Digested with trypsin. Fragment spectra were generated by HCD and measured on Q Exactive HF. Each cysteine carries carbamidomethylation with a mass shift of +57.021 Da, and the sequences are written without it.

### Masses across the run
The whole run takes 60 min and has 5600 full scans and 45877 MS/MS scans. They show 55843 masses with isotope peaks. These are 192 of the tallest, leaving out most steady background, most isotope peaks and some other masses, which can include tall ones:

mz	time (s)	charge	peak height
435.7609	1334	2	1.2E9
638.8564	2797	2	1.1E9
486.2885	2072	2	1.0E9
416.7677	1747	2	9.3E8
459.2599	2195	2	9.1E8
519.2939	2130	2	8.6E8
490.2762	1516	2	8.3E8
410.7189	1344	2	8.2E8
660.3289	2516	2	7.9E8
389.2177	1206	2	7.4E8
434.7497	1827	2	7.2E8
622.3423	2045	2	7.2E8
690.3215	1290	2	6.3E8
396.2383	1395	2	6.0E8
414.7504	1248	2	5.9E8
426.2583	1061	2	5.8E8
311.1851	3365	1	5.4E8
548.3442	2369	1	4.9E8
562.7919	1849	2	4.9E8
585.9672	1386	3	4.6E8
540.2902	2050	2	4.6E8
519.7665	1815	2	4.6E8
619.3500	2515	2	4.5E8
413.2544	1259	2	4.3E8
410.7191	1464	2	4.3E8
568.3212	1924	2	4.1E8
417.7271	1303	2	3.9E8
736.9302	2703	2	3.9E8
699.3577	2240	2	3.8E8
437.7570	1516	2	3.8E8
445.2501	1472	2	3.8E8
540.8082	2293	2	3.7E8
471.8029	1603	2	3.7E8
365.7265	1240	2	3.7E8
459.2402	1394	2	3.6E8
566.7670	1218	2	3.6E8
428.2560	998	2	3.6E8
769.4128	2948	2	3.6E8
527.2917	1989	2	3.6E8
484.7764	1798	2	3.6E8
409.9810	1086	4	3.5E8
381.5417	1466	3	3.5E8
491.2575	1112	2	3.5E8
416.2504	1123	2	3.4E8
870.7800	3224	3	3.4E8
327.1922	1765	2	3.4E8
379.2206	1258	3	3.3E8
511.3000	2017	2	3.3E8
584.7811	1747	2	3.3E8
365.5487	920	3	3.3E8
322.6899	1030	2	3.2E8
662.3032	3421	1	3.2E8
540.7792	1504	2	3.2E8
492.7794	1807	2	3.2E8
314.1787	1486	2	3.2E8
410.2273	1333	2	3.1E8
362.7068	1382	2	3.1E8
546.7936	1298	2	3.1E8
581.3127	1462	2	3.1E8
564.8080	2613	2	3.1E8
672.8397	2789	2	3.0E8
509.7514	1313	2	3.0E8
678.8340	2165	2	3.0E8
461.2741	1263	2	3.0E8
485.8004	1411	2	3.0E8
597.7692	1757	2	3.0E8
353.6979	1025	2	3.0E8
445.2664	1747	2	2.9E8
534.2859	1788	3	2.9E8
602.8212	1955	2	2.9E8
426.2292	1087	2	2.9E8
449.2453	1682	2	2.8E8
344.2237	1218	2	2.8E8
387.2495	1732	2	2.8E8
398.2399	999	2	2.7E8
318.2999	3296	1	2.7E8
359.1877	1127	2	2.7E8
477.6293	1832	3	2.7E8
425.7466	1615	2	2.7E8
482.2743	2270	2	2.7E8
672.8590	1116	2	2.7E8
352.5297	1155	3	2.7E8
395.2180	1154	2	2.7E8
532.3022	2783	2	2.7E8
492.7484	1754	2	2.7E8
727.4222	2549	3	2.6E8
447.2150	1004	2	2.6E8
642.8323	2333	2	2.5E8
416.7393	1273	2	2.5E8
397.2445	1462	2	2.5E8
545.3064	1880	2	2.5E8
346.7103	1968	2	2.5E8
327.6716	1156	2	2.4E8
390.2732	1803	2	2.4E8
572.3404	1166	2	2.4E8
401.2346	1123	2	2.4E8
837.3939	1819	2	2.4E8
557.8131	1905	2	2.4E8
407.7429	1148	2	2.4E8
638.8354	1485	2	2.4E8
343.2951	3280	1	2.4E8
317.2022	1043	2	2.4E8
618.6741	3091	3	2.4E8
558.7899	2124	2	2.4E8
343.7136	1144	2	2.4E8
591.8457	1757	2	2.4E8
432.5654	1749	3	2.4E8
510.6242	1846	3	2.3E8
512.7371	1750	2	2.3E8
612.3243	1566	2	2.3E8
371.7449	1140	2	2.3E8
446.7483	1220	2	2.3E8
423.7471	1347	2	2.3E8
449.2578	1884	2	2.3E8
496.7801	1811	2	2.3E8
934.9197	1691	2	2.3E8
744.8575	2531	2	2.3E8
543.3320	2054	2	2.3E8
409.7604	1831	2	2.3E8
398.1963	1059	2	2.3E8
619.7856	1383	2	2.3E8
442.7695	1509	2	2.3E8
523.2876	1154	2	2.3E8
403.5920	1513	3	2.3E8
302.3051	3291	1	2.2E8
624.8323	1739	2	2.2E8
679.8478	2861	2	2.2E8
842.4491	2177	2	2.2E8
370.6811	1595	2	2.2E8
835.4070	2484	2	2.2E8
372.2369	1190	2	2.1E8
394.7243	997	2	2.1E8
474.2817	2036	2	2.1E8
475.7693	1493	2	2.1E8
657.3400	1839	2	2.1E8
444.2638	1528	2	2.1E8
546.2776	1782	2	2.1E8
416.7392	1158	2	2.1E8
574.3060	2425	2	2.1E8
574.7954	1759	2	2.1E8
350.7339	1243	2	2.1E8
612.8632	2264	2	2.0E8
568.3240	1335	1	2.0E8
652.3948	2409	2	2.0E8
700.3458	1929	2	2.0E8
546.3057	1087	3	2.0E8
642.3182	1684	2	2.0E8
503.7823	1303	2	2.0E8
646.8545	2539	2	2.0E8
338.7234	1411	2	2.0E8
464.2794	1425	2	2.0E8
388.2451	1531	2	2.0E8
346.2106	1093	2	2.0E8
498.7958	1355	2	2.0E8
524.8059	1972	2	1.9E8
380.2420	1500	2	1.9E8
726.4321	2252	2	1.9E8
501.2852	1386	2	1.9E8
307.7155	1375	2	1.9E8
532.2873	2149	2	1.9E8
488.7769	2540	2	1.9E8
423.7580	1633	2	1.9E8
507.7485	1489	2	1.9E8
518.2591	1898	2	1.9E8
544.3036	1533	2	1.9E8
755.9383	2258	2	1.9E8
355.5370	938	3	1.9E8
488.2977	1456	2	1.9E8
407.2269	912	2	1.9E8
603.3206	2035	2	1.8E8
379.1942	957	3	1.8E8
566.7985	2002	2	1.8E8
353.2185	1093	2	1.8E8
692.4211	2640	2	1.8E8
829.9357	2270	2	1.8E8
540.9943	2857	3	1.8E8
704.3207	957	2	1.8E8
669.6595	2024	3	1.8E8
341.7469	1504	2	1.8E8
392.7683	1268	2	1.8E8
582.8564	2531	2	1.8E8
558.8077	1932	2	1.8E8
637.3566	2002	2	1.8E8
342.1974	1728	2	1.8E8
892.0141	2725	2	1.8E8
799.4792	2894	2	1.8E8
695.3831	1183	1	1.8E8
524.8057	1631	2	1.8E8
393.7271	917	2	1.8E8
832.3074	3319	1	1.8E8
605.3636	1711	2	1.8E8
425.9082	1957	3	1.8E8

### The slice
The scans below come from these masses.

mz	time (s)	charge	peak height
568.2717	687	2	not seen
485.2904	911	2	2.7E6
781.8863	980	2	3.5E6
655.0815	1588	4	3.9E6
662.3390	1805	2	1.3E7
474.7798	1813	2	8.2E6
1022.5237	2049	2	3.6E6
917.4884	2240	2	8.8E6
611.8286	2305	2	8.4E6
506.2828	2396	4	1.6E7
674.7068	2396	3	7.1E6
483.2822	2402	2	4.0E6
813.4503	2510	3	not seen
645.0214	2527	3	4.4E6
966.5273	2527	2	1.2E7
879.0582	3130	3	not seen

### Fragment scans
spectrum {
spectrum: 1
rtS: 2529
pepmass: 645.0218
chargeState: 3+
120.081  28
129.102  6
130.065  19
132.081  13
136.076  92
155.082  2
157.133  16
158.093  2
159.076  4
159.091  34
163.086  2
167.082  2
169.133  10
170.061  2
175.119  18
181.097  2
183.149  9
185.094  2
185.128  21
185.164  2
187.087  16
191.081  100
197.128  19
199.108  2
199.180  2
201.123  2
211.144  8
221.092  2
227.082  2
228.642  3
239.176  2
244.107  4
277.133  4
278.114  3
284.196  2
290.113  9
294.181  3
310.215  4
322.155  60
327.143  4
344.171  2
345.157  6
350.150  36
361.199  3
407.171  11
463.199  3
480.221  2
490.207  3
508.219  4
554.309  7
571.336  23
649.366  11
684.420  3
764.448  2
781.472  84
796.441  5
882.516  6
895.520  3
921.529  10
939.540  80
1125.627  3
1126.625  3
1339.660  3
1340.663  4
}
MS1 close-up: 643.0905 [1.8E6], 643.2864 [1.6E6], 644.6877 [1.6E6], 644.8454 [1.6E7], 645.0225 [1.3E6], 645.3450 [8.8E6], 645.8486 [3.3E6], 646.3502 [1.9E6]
Annotated peaks: y1 at 175.119, y5 at 649.366, y6 at 796.441, y11 at 1339.660, b2 at 185.128, b3 at 284.196, y1-NH3 at 158.093, a2 at 157.133, internal LVP at 310.215, imm F at 120.081, imm Y at 136.076, y11+i at 1340.663
Leading candidate: ALVPVIPSETEFPYTIR via the M+1 peak, 50%

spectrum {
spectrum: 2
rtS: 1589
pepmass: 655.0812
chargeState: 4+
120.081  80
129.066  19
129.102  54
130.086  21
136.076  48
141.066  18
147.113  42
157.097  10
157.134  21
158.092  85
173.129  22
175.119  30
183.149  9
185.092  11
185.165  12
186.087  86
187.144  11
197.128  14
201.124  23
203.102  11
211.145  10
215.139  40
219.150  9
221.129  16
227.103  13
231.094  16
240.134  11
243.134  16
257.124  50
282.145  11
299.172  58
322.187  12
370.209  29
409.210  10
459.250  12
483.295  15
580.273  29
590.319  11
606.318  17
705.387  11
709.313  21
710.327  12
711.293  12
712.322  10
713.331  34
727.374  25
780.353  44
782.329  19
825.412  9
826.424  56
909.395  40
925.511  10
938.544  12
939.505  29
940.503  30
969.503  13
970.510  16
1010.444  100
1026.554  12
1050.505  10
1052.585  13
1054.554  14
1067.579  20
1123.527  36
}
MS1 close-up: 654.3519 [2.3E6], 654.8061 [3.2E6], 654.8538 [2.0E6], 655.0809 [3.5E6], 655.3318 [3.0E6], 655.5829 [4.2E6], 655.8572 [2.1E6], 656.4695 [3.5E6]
Annotated peaks: y1 at 147.113, y6 at 590.319, y7 at 727.374, y7(3+) at 243.134, y9 at 925.511, y10 at 1026.554, b3 at 322.187, b4 at 459.250, b5 at 606.318, b6 at 705.387, y1-H2O at 129.102, y1-NH3 at 130.086, y2-NH3 at 201.124, y15-H2O(2+) at 825.412, a2 at 157.134, imm F at 120.081, imm Y at 136.076
Leading candidate: AIHHFVGTSTFTEYTVVHETAAAK, 90%

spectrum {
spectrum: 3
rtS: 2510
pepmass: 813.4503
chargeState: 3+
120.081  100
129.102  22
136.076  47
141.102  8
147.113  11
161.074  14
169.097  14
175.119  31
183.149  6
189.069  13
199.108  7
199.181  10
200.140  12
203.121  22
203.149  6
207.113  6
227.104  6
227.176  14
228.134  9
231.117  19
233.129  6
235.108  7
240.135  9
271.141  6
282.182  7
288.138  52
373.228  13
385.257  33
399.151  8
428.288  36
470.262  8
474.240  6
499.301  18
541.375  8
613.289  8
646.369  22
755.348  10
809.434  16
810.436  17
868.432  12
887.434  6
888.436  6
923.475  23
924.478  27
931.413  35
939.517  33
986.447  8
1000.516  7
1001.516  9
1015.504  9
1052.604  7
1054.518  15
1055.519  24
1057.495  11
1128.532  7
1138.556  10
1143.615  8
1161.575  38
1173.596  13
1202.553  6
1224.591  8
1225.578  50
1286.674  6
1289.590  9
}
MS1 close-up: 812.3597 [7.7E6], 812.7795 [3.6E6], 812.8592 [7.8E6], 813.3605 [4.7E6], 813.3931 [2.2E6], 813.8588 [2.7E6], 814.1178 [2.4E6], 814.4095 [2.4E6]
Annotated peaks: y1 at 147.113, y4 at 428.288, y5 at 541.375, y9 at 939.517, y9(2+) at 470.262, y10 at 1052.604, b8 at 887.434, b9 at 1000.516, y1-H2O at 129.102, b2-H2O at 240.135, b8+i at 888.436, b9+i at 1001.516
Leading candidate: EKGMNDVLIIGGGVIPEGDIPALK via the M+3 peak, 90%

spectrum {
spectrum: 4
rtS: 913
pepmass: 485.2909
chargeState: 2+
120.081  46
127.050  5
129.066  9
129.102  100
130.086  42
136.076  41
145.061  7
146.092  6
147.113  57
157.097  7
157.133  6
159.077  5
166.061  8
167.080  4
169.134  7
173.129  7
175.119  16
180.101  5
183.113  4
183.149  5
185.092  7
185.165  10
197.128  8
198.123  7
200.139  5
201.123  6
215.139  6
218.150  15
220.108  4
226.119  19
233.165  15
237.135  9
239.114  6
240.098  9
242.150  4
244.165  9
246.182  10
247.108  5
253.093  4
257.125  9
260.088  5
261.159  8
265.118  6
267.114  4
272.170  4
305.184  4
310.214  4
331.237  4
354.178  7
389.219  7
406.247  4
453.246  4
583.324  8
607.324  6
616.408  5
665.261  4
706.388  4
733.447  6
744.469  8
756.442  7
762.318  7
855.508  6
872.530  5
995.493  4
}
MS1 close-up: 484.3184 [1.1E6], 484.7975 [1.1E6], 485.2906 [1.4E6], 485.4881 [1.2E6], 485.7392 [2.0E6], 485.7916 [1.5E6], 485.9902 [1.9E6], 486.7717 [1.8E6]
Annotated peaks: y1 at 147.113, y2 at 246.182, y6 at 616.408, y7 at 744.469, y8 at 872.530, b2 at 226.119, b3 at 354.178, b4 at 453.246, y1-H2O at 129.102, y1-NH3 at 130.086, y4-NH3(2+) at 215.139, y8-NH3 at 855.508, b6-H2O at 607.324, b7-H2O at 706.388, a2 at 198.123
Leading candidate: PQQVATVVK, 99%

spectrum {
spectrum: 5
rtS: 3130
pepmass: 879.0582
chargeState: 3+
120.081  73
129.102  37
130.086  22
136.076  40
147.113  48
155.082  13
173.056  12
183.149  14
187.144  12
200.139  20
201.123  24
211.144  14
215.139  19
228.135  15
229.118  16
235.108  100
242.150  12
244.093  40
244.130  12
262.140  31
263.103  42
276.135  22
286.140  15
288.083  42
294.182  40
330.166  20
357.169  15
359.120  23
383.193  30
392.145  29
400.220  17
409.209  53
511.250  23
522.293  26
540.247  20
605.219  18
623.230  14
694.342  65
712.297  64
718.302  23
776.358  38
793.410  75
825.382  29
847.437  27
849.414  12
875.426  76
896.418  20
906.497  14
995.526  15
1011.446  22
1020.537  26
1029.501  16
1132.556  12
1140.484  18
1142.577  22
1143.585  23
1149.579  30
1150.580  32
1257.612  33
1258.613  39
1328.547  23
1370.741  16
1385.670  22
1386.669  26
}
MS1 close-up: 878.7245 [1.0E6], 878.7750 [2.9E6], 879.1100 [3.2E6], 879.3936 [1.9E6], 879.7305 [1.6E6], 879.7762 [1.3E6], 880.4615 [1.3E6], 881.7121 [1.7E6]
Annotated peaks: y1 at 147.113, y2 at 294.182, y3 at 409.209, y4 at 540.247, y6 at 712.297, y7 at 825.382, y8 at 896.418, y9 at 1011.446, y10 at 1140.484, y12 at 1328.547, b2 at 173.056, b3 at 288.083, b4 at 359.120, b6 at 623.230, y1-H2O at 129.102, y1-NH3 at 130.086, b6-H2O at 605.219, b7-H2O at 718.302, internal ALG at 242.150, internal GDA at 244.093, internal LGD at 286.140, internal LTD at 330.166, imm F at 120.081, imm Y at 136.076
Leading candidate: DGDAYTILTDIQGMEDALGDMDFK via the M+1 peak, 99%

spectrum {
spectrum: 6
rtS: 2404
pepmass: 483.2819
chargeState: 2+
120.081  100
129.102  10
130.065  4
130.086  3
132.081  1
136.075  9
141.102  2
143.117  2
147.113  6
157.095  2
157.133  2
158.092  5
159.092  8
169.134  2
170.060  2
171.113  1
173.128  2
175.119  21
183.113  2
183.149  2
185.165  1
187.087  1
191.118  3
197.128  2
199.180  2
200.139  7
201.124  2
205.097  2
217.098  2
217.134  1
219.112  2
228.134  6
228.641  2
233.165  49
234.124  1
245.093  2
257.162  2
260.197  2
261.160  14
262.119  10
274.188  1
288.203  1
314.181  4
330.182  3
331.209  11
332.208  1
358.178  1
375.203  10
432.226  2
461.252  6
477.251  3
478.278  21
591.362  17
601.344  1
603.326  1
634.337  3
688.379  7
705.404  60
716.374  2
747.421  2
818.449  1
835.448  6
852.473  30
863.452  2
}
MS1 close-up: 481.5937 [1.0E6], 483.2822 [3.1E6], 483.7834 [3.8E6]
Annotated peaks: y1 at 175.119, y2 at 274.188, y3 at 331.209, y4 at 478.278, y5 at 591.362, y6 at 705.404, y7 at 852.473, b2 at 261.160, b3 at 375.203, y1-NH3 at 158.092, y2-NH3 at 257.162, y3-NH3 at 314.181, y4-NH3 at 461.252, y6-NH3 at 688.379, y7-NH3 at 835.448, b3-NH3 at 358.178, a2 at 233.165, internal GV-CO at 129.102, internal GV at 157.095, internal NL-CO at 200.139, internal FG at 205.097, internal NL at 228.134, internal FN-CO at 234.124, internal FN at 262.119, internal NLFG at 432.226, imm F at 120.081
Leading candidate: IFNLFGVR, 99%

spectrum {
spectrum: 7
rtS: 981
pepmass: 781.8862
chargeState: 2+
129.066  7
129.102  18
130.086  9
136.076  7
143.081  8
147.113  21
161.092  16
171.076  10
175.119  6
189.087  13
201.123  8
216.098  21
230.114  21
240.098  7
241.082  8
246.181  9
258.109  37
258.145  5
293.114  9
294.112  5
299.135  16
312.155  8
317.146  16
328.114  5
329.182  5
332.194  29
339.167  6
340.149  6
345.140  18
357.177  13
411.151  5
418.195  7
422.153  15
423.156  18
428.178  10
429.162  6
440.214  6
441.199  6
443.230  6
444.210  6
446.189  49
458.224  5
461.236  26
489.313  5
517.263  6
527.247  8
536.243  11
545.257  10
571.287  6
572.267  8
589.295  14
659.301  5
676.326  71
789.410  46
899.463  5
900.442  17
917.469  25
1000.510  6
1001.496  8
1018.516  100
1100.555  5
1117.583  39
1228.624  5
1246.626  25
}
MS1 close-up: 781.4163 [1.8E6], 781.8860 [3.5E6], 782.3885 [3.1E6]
Annotated peaks: y1 at 147.113, y3 at 332.194, y4 at 461.236, y5 at 589.295, y6 at 676.326, y7 at 789.410, y8 at 917.469, y9 at 1018.516, y10 at 1117.583, y11 at 1246.626, b2 at 189.087, b3 at 317.146, b4 at 446.189, b5 at 545.257, y1-H2O at 129.102, y1-NH3 at 130.086, y2-NH3 at 258.145, y4-NH3 at 444.210, y5-H2O at 571.287, y5-NH3 at 572.267, y6-NH3 at 659.301, y8-H2O at 899.463, y8-NH3 at 900.442, y9-H2O at 1000.510, y9-NH3 at 1001.496, y10-NH3 at 1100.555, y11-H2O at 1228.624, b2-H2O at 171.076, b3-H2O at 299.135, b4-H2O at 428.178, b4-NH3 at 429.162, b5-H2O at 527.247, a2 at 161.092, a4 at 418.195, a5 at 517.263, internal VT at 201.123, internal SQ at 216.098, internal TQ at 230.114, internal QE-H2O at 240.098, internal QE at 258.109, internal VTQ at 329.182, internal QEV-H2O at 339.167, internal SQE at 345.140, internal QEV at 357.177, internal QEVT at 458.224
Leading candidate: TSQEVTQLSQEGQK, 99%

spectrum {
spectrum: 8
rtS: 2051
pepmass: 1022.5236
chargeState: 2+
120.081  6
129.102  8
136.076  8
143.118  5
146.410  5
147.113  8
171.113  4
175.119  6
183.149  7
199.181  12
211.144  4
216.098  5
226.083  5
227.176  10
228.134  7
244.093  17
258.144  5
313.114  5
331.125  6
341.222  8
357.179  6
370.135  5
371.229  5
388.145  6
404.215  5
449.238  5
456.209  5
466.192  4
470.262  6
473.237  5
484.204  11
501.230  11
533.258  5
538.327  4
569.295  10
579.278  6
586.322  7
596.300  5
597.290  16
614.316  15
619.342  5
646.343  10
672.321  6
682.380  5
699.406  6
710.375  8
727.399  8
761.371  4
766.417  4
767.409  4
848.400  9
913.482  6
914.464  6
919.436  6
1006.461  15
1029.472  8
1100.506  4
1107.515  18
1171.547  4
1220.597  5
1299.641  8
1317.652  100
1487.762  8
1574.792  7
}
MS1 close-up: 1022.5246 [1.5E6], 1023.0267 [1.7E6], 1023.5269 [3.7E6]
Annotated peaks: y1 at 147.113, y4 at 404.215, y5 at 533.258, y6 at 646.343, y7 at 761.371, y8 at 848.400, y9 at 919.436, y10 at 1006.461, y11 at 1107.515, y12 at 1220.597, y13 at 1317.652, y15 at 1487.762, y16 at 1574.792, b2 at 227.176, b3 at 341.222, b4 at 470.262, b6 at 614.316, b7 at 727.399, y1-H2O at 129.102, y13-H2O at 1299.641, b6-H2O at 596.300, b6-NH3 at 597.290, b7-NH3 at 710.375, a2 at 199.181, a6 at 586.322, a7 at 699.406, internal GL-CO at 143.118, internal GL at 171.113, internal LP-CO at 183.149, internal LP at 211.144, internal NE-CO at 216.098, internal NE-H2O at 226.083, internal LN at 228.134, internal NE at 244.093, internal SGL at 258.144, internal NES-H2O at 313.114, internal NES at 331.125, internal LNE at 357.179, internal NESG at 388.145
Leading candidate: ILNESGLPITSASDLEDAAK, 99%

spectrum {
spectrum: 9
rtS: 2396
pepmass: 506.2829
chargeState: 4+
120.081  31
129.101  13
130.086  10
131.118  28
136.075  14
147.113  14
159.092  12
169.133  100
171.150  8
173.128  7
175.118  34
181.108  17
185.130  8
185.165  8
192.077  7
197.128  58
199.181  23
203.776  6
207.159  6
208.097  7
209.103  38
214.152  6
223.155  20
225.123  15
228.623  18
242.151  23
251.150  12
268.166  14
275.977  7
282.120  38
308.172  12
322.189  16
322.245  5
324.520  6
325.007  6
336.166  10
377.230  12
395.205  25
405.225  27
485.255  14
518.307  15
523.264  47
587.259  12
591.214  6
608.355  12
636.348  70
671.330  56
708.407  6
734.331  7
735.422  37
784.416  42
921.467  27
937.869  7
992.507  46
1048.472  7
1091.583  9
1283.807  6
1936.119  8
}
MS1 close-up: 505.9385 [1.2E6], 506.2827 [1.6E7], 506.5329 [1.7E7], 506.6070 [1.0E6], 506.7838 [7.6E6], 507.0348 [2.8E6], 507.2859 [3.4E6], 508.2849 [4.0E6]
Annotated peaks: y1 at 175.118, y2 at 322.189, y3 at 485.255, y4 at 671.330, y4(2+) at 336.166, y5 at 784.416, y6 at 921.467, y7 at 992.507, y8 at 1091.583, b3 at 282.120, b4 at 395.205, b5 at 523.264, b6 at 636.348, b7 at 735.422, a6 at 608.355, internal VP-CO at 169.133, internal AH-CO at 181.108, internal VP at 197.128, internal AH at 209.103, internal HI-CO at 223.155, internal IQ at 242.151, internal HI at 251.150, internal PVA at 268.166, internal GHI at 308.172, internal PVAH at 405.225, internal PVAHI at 518.307, imm F at 120.081, imm Y at 136.075, imm W at 159.092
Leading candidate: SGHIQLVVPVAHIWYFR, 99%

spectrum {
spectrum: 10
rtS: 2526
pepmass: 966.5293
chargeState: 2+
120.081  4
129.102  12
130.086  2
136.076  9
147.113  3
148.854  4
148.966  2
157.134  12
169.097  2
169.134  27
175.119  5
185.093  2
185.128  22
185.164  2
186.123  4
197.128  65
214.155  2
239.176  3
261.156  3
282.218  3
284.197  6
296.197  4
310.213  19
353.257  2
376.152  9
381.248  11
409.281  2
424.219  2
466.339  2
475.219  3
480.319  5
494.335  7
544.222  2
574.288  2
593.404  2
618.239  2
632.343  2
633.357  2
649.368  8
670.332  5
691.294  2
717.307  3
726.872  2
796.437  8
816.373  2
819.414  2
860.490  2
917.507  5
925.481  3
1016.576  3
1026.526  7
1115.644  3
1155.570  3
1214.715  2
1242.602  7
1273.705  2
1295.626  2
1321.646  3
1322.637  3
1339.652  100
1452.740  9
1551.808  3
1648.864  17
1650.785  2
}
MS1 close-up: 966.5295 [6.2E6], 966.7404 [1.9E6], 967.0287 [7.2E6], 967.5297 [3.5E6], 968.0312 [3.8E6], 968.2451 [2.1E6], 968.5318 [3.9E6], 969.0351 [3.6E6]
Annotated peaks: y1 at 175.119, y5 at 649.368, y6 at 796.437, y7 at 925.481, y8 at 1026.526, y9 at 1155.570, y10 at 1242.602, y11 at 1339.652, y11(2+) at 670.332, y12 at 1452.740, y12(2+) at 726.872, y13 at 1551.808, y14 at 1648.864, b2 at 185.128, b3 at 284.197, b4 at 381.248, b5 at 480.319, b6 at 593.404, y5-NH3 at 632.343, y11-H2O at 1321.646, y11-NH3 at 1322.637, a2 at 157.134, a4 at 353.257, internal VP-CO at 169.134, internal PS at 185.093, internal VP at 197.128, internal VPV at 296.197, internal LVP at 310.213, internal LVPV at 409.281, internal TEFP at 475.219, internal PSETE at 544.222, internal PSETEF at 691.294, imm F at 120.081, imm Y at 136.076
Leading candidate: ALVPVIPSETEFPYTIR, 99%

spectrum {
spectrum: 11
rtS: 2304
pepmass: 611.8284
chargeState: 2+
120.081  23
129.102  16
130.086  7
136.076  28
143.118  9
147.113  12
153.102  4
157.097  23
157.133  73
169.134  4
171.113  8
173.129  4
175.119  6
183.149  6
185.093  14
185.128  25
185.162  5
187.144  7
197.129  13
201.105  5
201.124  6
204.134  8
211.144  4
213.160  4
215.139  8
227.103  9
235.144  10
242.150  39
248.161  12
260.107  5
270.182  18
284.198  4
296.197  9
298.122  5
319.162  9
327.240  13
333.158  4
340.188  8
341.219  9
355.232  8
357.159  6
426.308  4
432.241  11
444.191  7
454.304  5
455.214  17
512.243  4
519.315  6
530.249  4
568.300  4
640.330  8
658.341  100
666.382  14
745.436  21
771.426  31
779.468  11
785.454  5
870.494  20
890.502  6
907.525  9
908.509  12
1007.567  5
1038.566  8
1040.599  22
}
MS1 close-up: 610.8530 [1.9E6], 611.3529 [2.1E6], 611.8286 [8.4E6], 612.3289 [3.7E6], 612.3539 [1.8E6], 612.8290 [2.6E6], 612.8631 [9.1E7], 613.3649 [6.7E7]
Annotated peaks: y1 at 147.113, y2 at 248.161, y5 at 519.315, y6 at 666.382, y7 at 779.468, y8 at 907.525, y9 at 1038.566, b2 at 185.093, b4 at 444.191, y1-H2O at 129.102, y1-NH3 at 130.086, y8-NH3 at 890.502, b3-H2O at 298.122, a2 at 157.097, imm F at 120.081
Leading candidate: SPMQIFSAITK, 99%

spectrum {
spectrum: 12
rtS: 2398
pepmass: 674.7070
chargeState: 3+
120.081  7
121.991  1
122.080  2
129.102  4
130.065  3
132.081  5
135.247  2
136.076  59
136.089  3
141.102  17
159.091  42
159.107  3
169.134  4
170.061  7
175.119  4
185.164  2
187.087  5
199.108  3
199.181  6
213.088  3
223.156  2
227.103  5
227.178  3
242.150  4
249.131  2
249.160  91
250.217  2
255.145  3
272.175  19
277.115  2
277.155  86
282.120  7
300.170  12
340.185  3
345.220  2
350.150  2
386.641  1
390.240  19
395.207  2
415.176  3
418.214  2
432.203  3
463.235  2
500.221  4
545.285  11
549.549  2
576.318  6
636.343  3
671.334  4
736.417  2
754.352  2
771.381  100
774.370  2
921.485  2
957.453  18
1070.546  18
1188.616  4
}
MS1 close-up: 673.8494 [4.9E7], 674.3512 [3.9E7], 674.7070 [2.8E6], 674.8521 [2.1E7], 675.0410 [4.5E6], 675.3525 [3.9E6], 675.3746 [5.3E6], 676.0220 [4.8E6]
Same neutral mass as scan 9, at another charge and at about the same time. Recurring here: that scan's b3, b4, b6, y1, y4 and y6.
Annotated peaks: y1 at 175.119, y4 at 671.334, y6 at 921.485, y9 at 1188.616, b3 at 282.120, b4 at 395.207, b6 at 636.343, internal IWY at 463.235, imm F at 120.081, imm Y at 136.076, imm W at 159.091
Leading candidate: SGHIQLVVPVAHIWYFR, 90%
Likely co-fragmented peptide: YILWPEICPR, 2+, precursor 673.85. Ions: y2 at 272.175, b2 at 277.155, b3 at 390.240, y3 at 432.203, y4 at 545.285, b4 at 576.318, y6 at 771.381, y8 at 1070.546

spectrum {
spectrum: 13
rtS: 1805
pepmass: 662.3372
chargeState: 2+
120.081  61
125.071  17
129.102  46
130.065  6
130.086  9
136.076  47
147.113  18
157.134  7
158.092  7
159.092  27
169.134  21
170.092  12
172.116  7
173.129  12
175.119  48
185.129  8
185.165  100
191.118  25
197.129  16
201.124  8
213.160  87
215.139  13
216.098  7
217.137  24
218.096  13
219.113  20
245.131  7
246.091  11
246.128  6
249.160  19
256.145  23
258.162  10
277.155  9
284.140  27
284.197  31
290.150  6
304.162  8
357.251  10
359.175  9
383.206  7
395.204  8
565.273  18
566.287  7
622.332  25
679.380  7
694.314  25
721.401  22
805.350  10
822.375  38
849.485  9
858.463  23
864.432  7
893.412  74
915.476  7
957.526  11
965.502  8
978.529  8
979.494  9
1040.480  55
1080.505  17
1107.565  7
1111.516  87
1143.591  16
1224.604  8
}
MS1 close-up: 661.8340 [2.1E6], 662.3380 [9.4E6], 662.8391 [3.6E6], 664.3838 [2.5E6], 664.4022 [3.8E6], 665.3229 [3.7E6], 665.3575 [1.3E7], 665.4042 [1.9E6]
Annotated peaks: nothing assigned
Leading candidate: no confident match

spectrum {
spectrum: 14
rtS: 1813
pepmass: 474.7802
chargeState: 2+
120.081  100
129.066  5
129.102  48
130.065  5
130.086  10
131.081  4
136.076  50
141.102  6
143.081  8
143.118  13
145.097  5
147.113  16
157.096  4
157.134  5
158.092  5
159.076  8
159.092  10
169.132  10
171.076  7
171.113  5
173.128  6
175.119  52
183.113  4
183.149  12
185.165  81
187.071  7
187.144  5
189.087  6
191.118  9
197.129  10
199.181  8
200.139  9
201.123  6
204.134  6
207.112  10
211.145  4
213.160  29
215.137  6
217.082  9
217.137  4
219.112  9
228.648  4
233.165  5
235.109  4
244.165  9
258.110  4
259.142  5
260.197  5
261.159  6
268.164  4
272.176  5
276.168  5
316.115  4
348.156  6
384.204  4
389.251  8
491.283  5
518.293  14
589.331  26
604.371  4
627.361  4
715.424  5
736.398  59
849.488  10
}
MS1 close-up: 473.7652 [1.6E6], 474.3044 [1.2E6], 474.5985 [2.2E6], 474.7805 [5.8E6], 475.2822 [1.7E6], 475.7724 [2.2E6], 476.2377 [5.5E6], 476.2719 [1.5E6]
Annotated peaks: y1 at 175.119, y2 at 276.168, y3 at 389.251, y4 at 518.293, y5 at 589.331, y6 at 736.398, y7 at 849.488, b2 at 213.160, y1-NH3 at 158.092, y2-NH3 at 259.142, a2 at 185.165, internal IT-CO at 187.144, internal FA-CO at 191.118, internal IT-H2O at 197.129, internal IT at 215.137, internal FA at 219.112, internal LF-CO at 233.165, internal LF at 261.159, internal FAE at 348.156, imm F at 120.081
Leading candidate: VLFAEITR, 99%

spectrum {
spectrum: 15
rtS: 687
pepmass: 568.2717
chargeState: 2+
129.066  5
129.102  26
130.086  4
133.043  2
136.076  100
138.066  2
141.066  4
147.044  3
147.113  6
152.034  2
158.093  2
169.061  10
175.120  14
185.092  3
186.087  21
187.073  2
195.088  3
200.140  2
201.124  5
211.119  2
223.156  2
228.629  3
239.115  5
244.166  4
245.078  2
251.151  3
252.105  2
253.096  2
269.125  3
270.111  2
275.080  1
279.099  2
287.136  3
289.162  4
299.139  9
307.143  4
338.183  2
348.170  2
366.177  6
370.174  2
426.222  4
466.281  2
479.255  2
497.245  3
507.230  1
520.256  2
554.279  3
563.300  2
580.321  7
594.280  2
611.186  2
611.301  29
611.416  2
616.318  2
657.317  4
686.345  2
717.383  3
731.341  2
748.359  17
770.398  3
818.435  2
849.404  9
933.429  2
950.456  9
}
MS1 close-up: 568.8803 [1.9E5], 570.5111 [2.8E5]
Annotated peaks: y1 at 175.120, y2 at 289.162, y3 at 426.222, y4 at 554.279, y5 at 611.301, y6 at 748.359, y7 at 849.404, y8 at 950.456, b2 at 186.087, b3 at 287.136, y5-NH3 at 594.280, y6-NH3 at 731.341, y8-NH3 at 933.429, b2-NH3 at 169.061, b3-H2O at 269.125, b3-NH3 at 270.111, b4-H2O at 370.174, b5-H2O at 507.230, a2 at 158.093
Leading candidate: GQTTHGQHNR, 99%

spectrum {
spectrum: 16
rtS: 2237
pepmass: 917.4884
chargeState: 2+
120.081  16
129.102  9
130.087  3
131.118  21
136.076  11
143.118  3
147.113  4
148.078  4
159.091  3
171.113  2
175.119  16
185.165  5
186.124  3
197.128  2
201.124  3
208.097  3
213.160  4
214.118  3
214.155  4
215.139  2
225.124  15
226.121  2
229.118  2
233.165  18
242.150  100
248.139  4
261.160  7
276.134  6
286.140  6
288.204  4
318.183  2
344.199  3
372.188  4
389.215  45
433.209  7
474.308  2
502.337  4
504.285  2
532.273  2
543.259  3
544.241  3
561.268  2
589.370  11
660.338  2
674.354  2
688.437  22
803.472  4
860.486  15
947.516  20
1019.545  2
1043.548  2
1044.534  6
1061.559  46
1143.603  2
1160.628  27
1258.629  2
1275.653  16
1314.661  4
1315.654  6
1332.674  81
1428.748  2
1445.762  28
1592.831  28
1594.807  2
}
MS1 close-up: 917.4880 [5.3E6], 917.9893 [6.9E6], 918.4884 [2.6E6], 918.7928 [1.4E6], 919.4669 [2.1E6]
Annotated peaks: y1 at 175.119, y2 at 288.204, y4 at 502.337, y5 at 589.370, y6 at 688.437, y7 at 803.472, y8 at 860.486, y9 at 947.516, y10 at 1061.559, y11 at 1160.628, y12 at 1275.653, y13 at 1332.674, y14 at 1445.762, y15 at 1592.831, b2 at 242.150, b3 at 389.215, b6 at 674.354, y10-H2O at 1043.548, y10-NH3 at 1044.534, y11-NH3 at 1143.603, y12-NH3 at 1258.629, y13-H2O at 1314.661, y13-NH3 at 1315.654, y14-NH3 at 1428.748, b2-NH3 at 225.124, a2 at 214.155, internal IG-CO at 143.118, internal IG at 171.113, internal VN-CO at 186.124, internal IT-H2O at 197.128, internal SI at 201.124, internal VN at 214.118, internal IT at 215.139, internal FI-CO at 233.165, internal QF-CO at 248.139, internal FI at 261.160, internal QF at 276.134, internal IGD at 286.140, internal FIG at 318.183, internal FIGD at 433.209, imm F at 120.081
Leading candidate: IQFIGDVNSGDVSITIR, 99%

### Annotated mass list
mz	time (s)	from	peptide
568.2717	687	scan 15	GQTTHGQHNR
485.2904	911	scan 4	PQQVATVVK
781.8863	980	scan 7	TSQEVTQLSQEGQK
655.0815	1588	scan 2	AIHHFVGTSTFTEYTVVHETAAAK
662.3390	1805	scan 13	unknown
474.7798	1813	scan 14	VLFAEITR
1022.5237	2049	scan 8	ILNESGLPITSASDLEDAAK
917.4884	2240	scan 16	IQFIGDVNSGDVSITIR
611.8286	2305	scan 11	SPMQIFSAITK
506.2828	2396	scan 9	SGHIQLVVPVAHIWYFR
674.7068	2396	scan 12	SGHIQLVVPVAHIWYFR
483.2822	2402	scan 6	IFNLFGVR
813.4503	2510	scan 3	EKGMNDVLIIGGGVIPEGDIPALK via the M+3 peak
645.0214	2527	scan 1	ALVPVIPSETEFPYTIR via the M+1 peak (only a guess)
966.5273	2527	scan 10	ALVPVIPSETEFPYTIR
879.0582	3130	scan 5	DGDAYTILTDIQGMEDALGDMDFK via the M+1 peak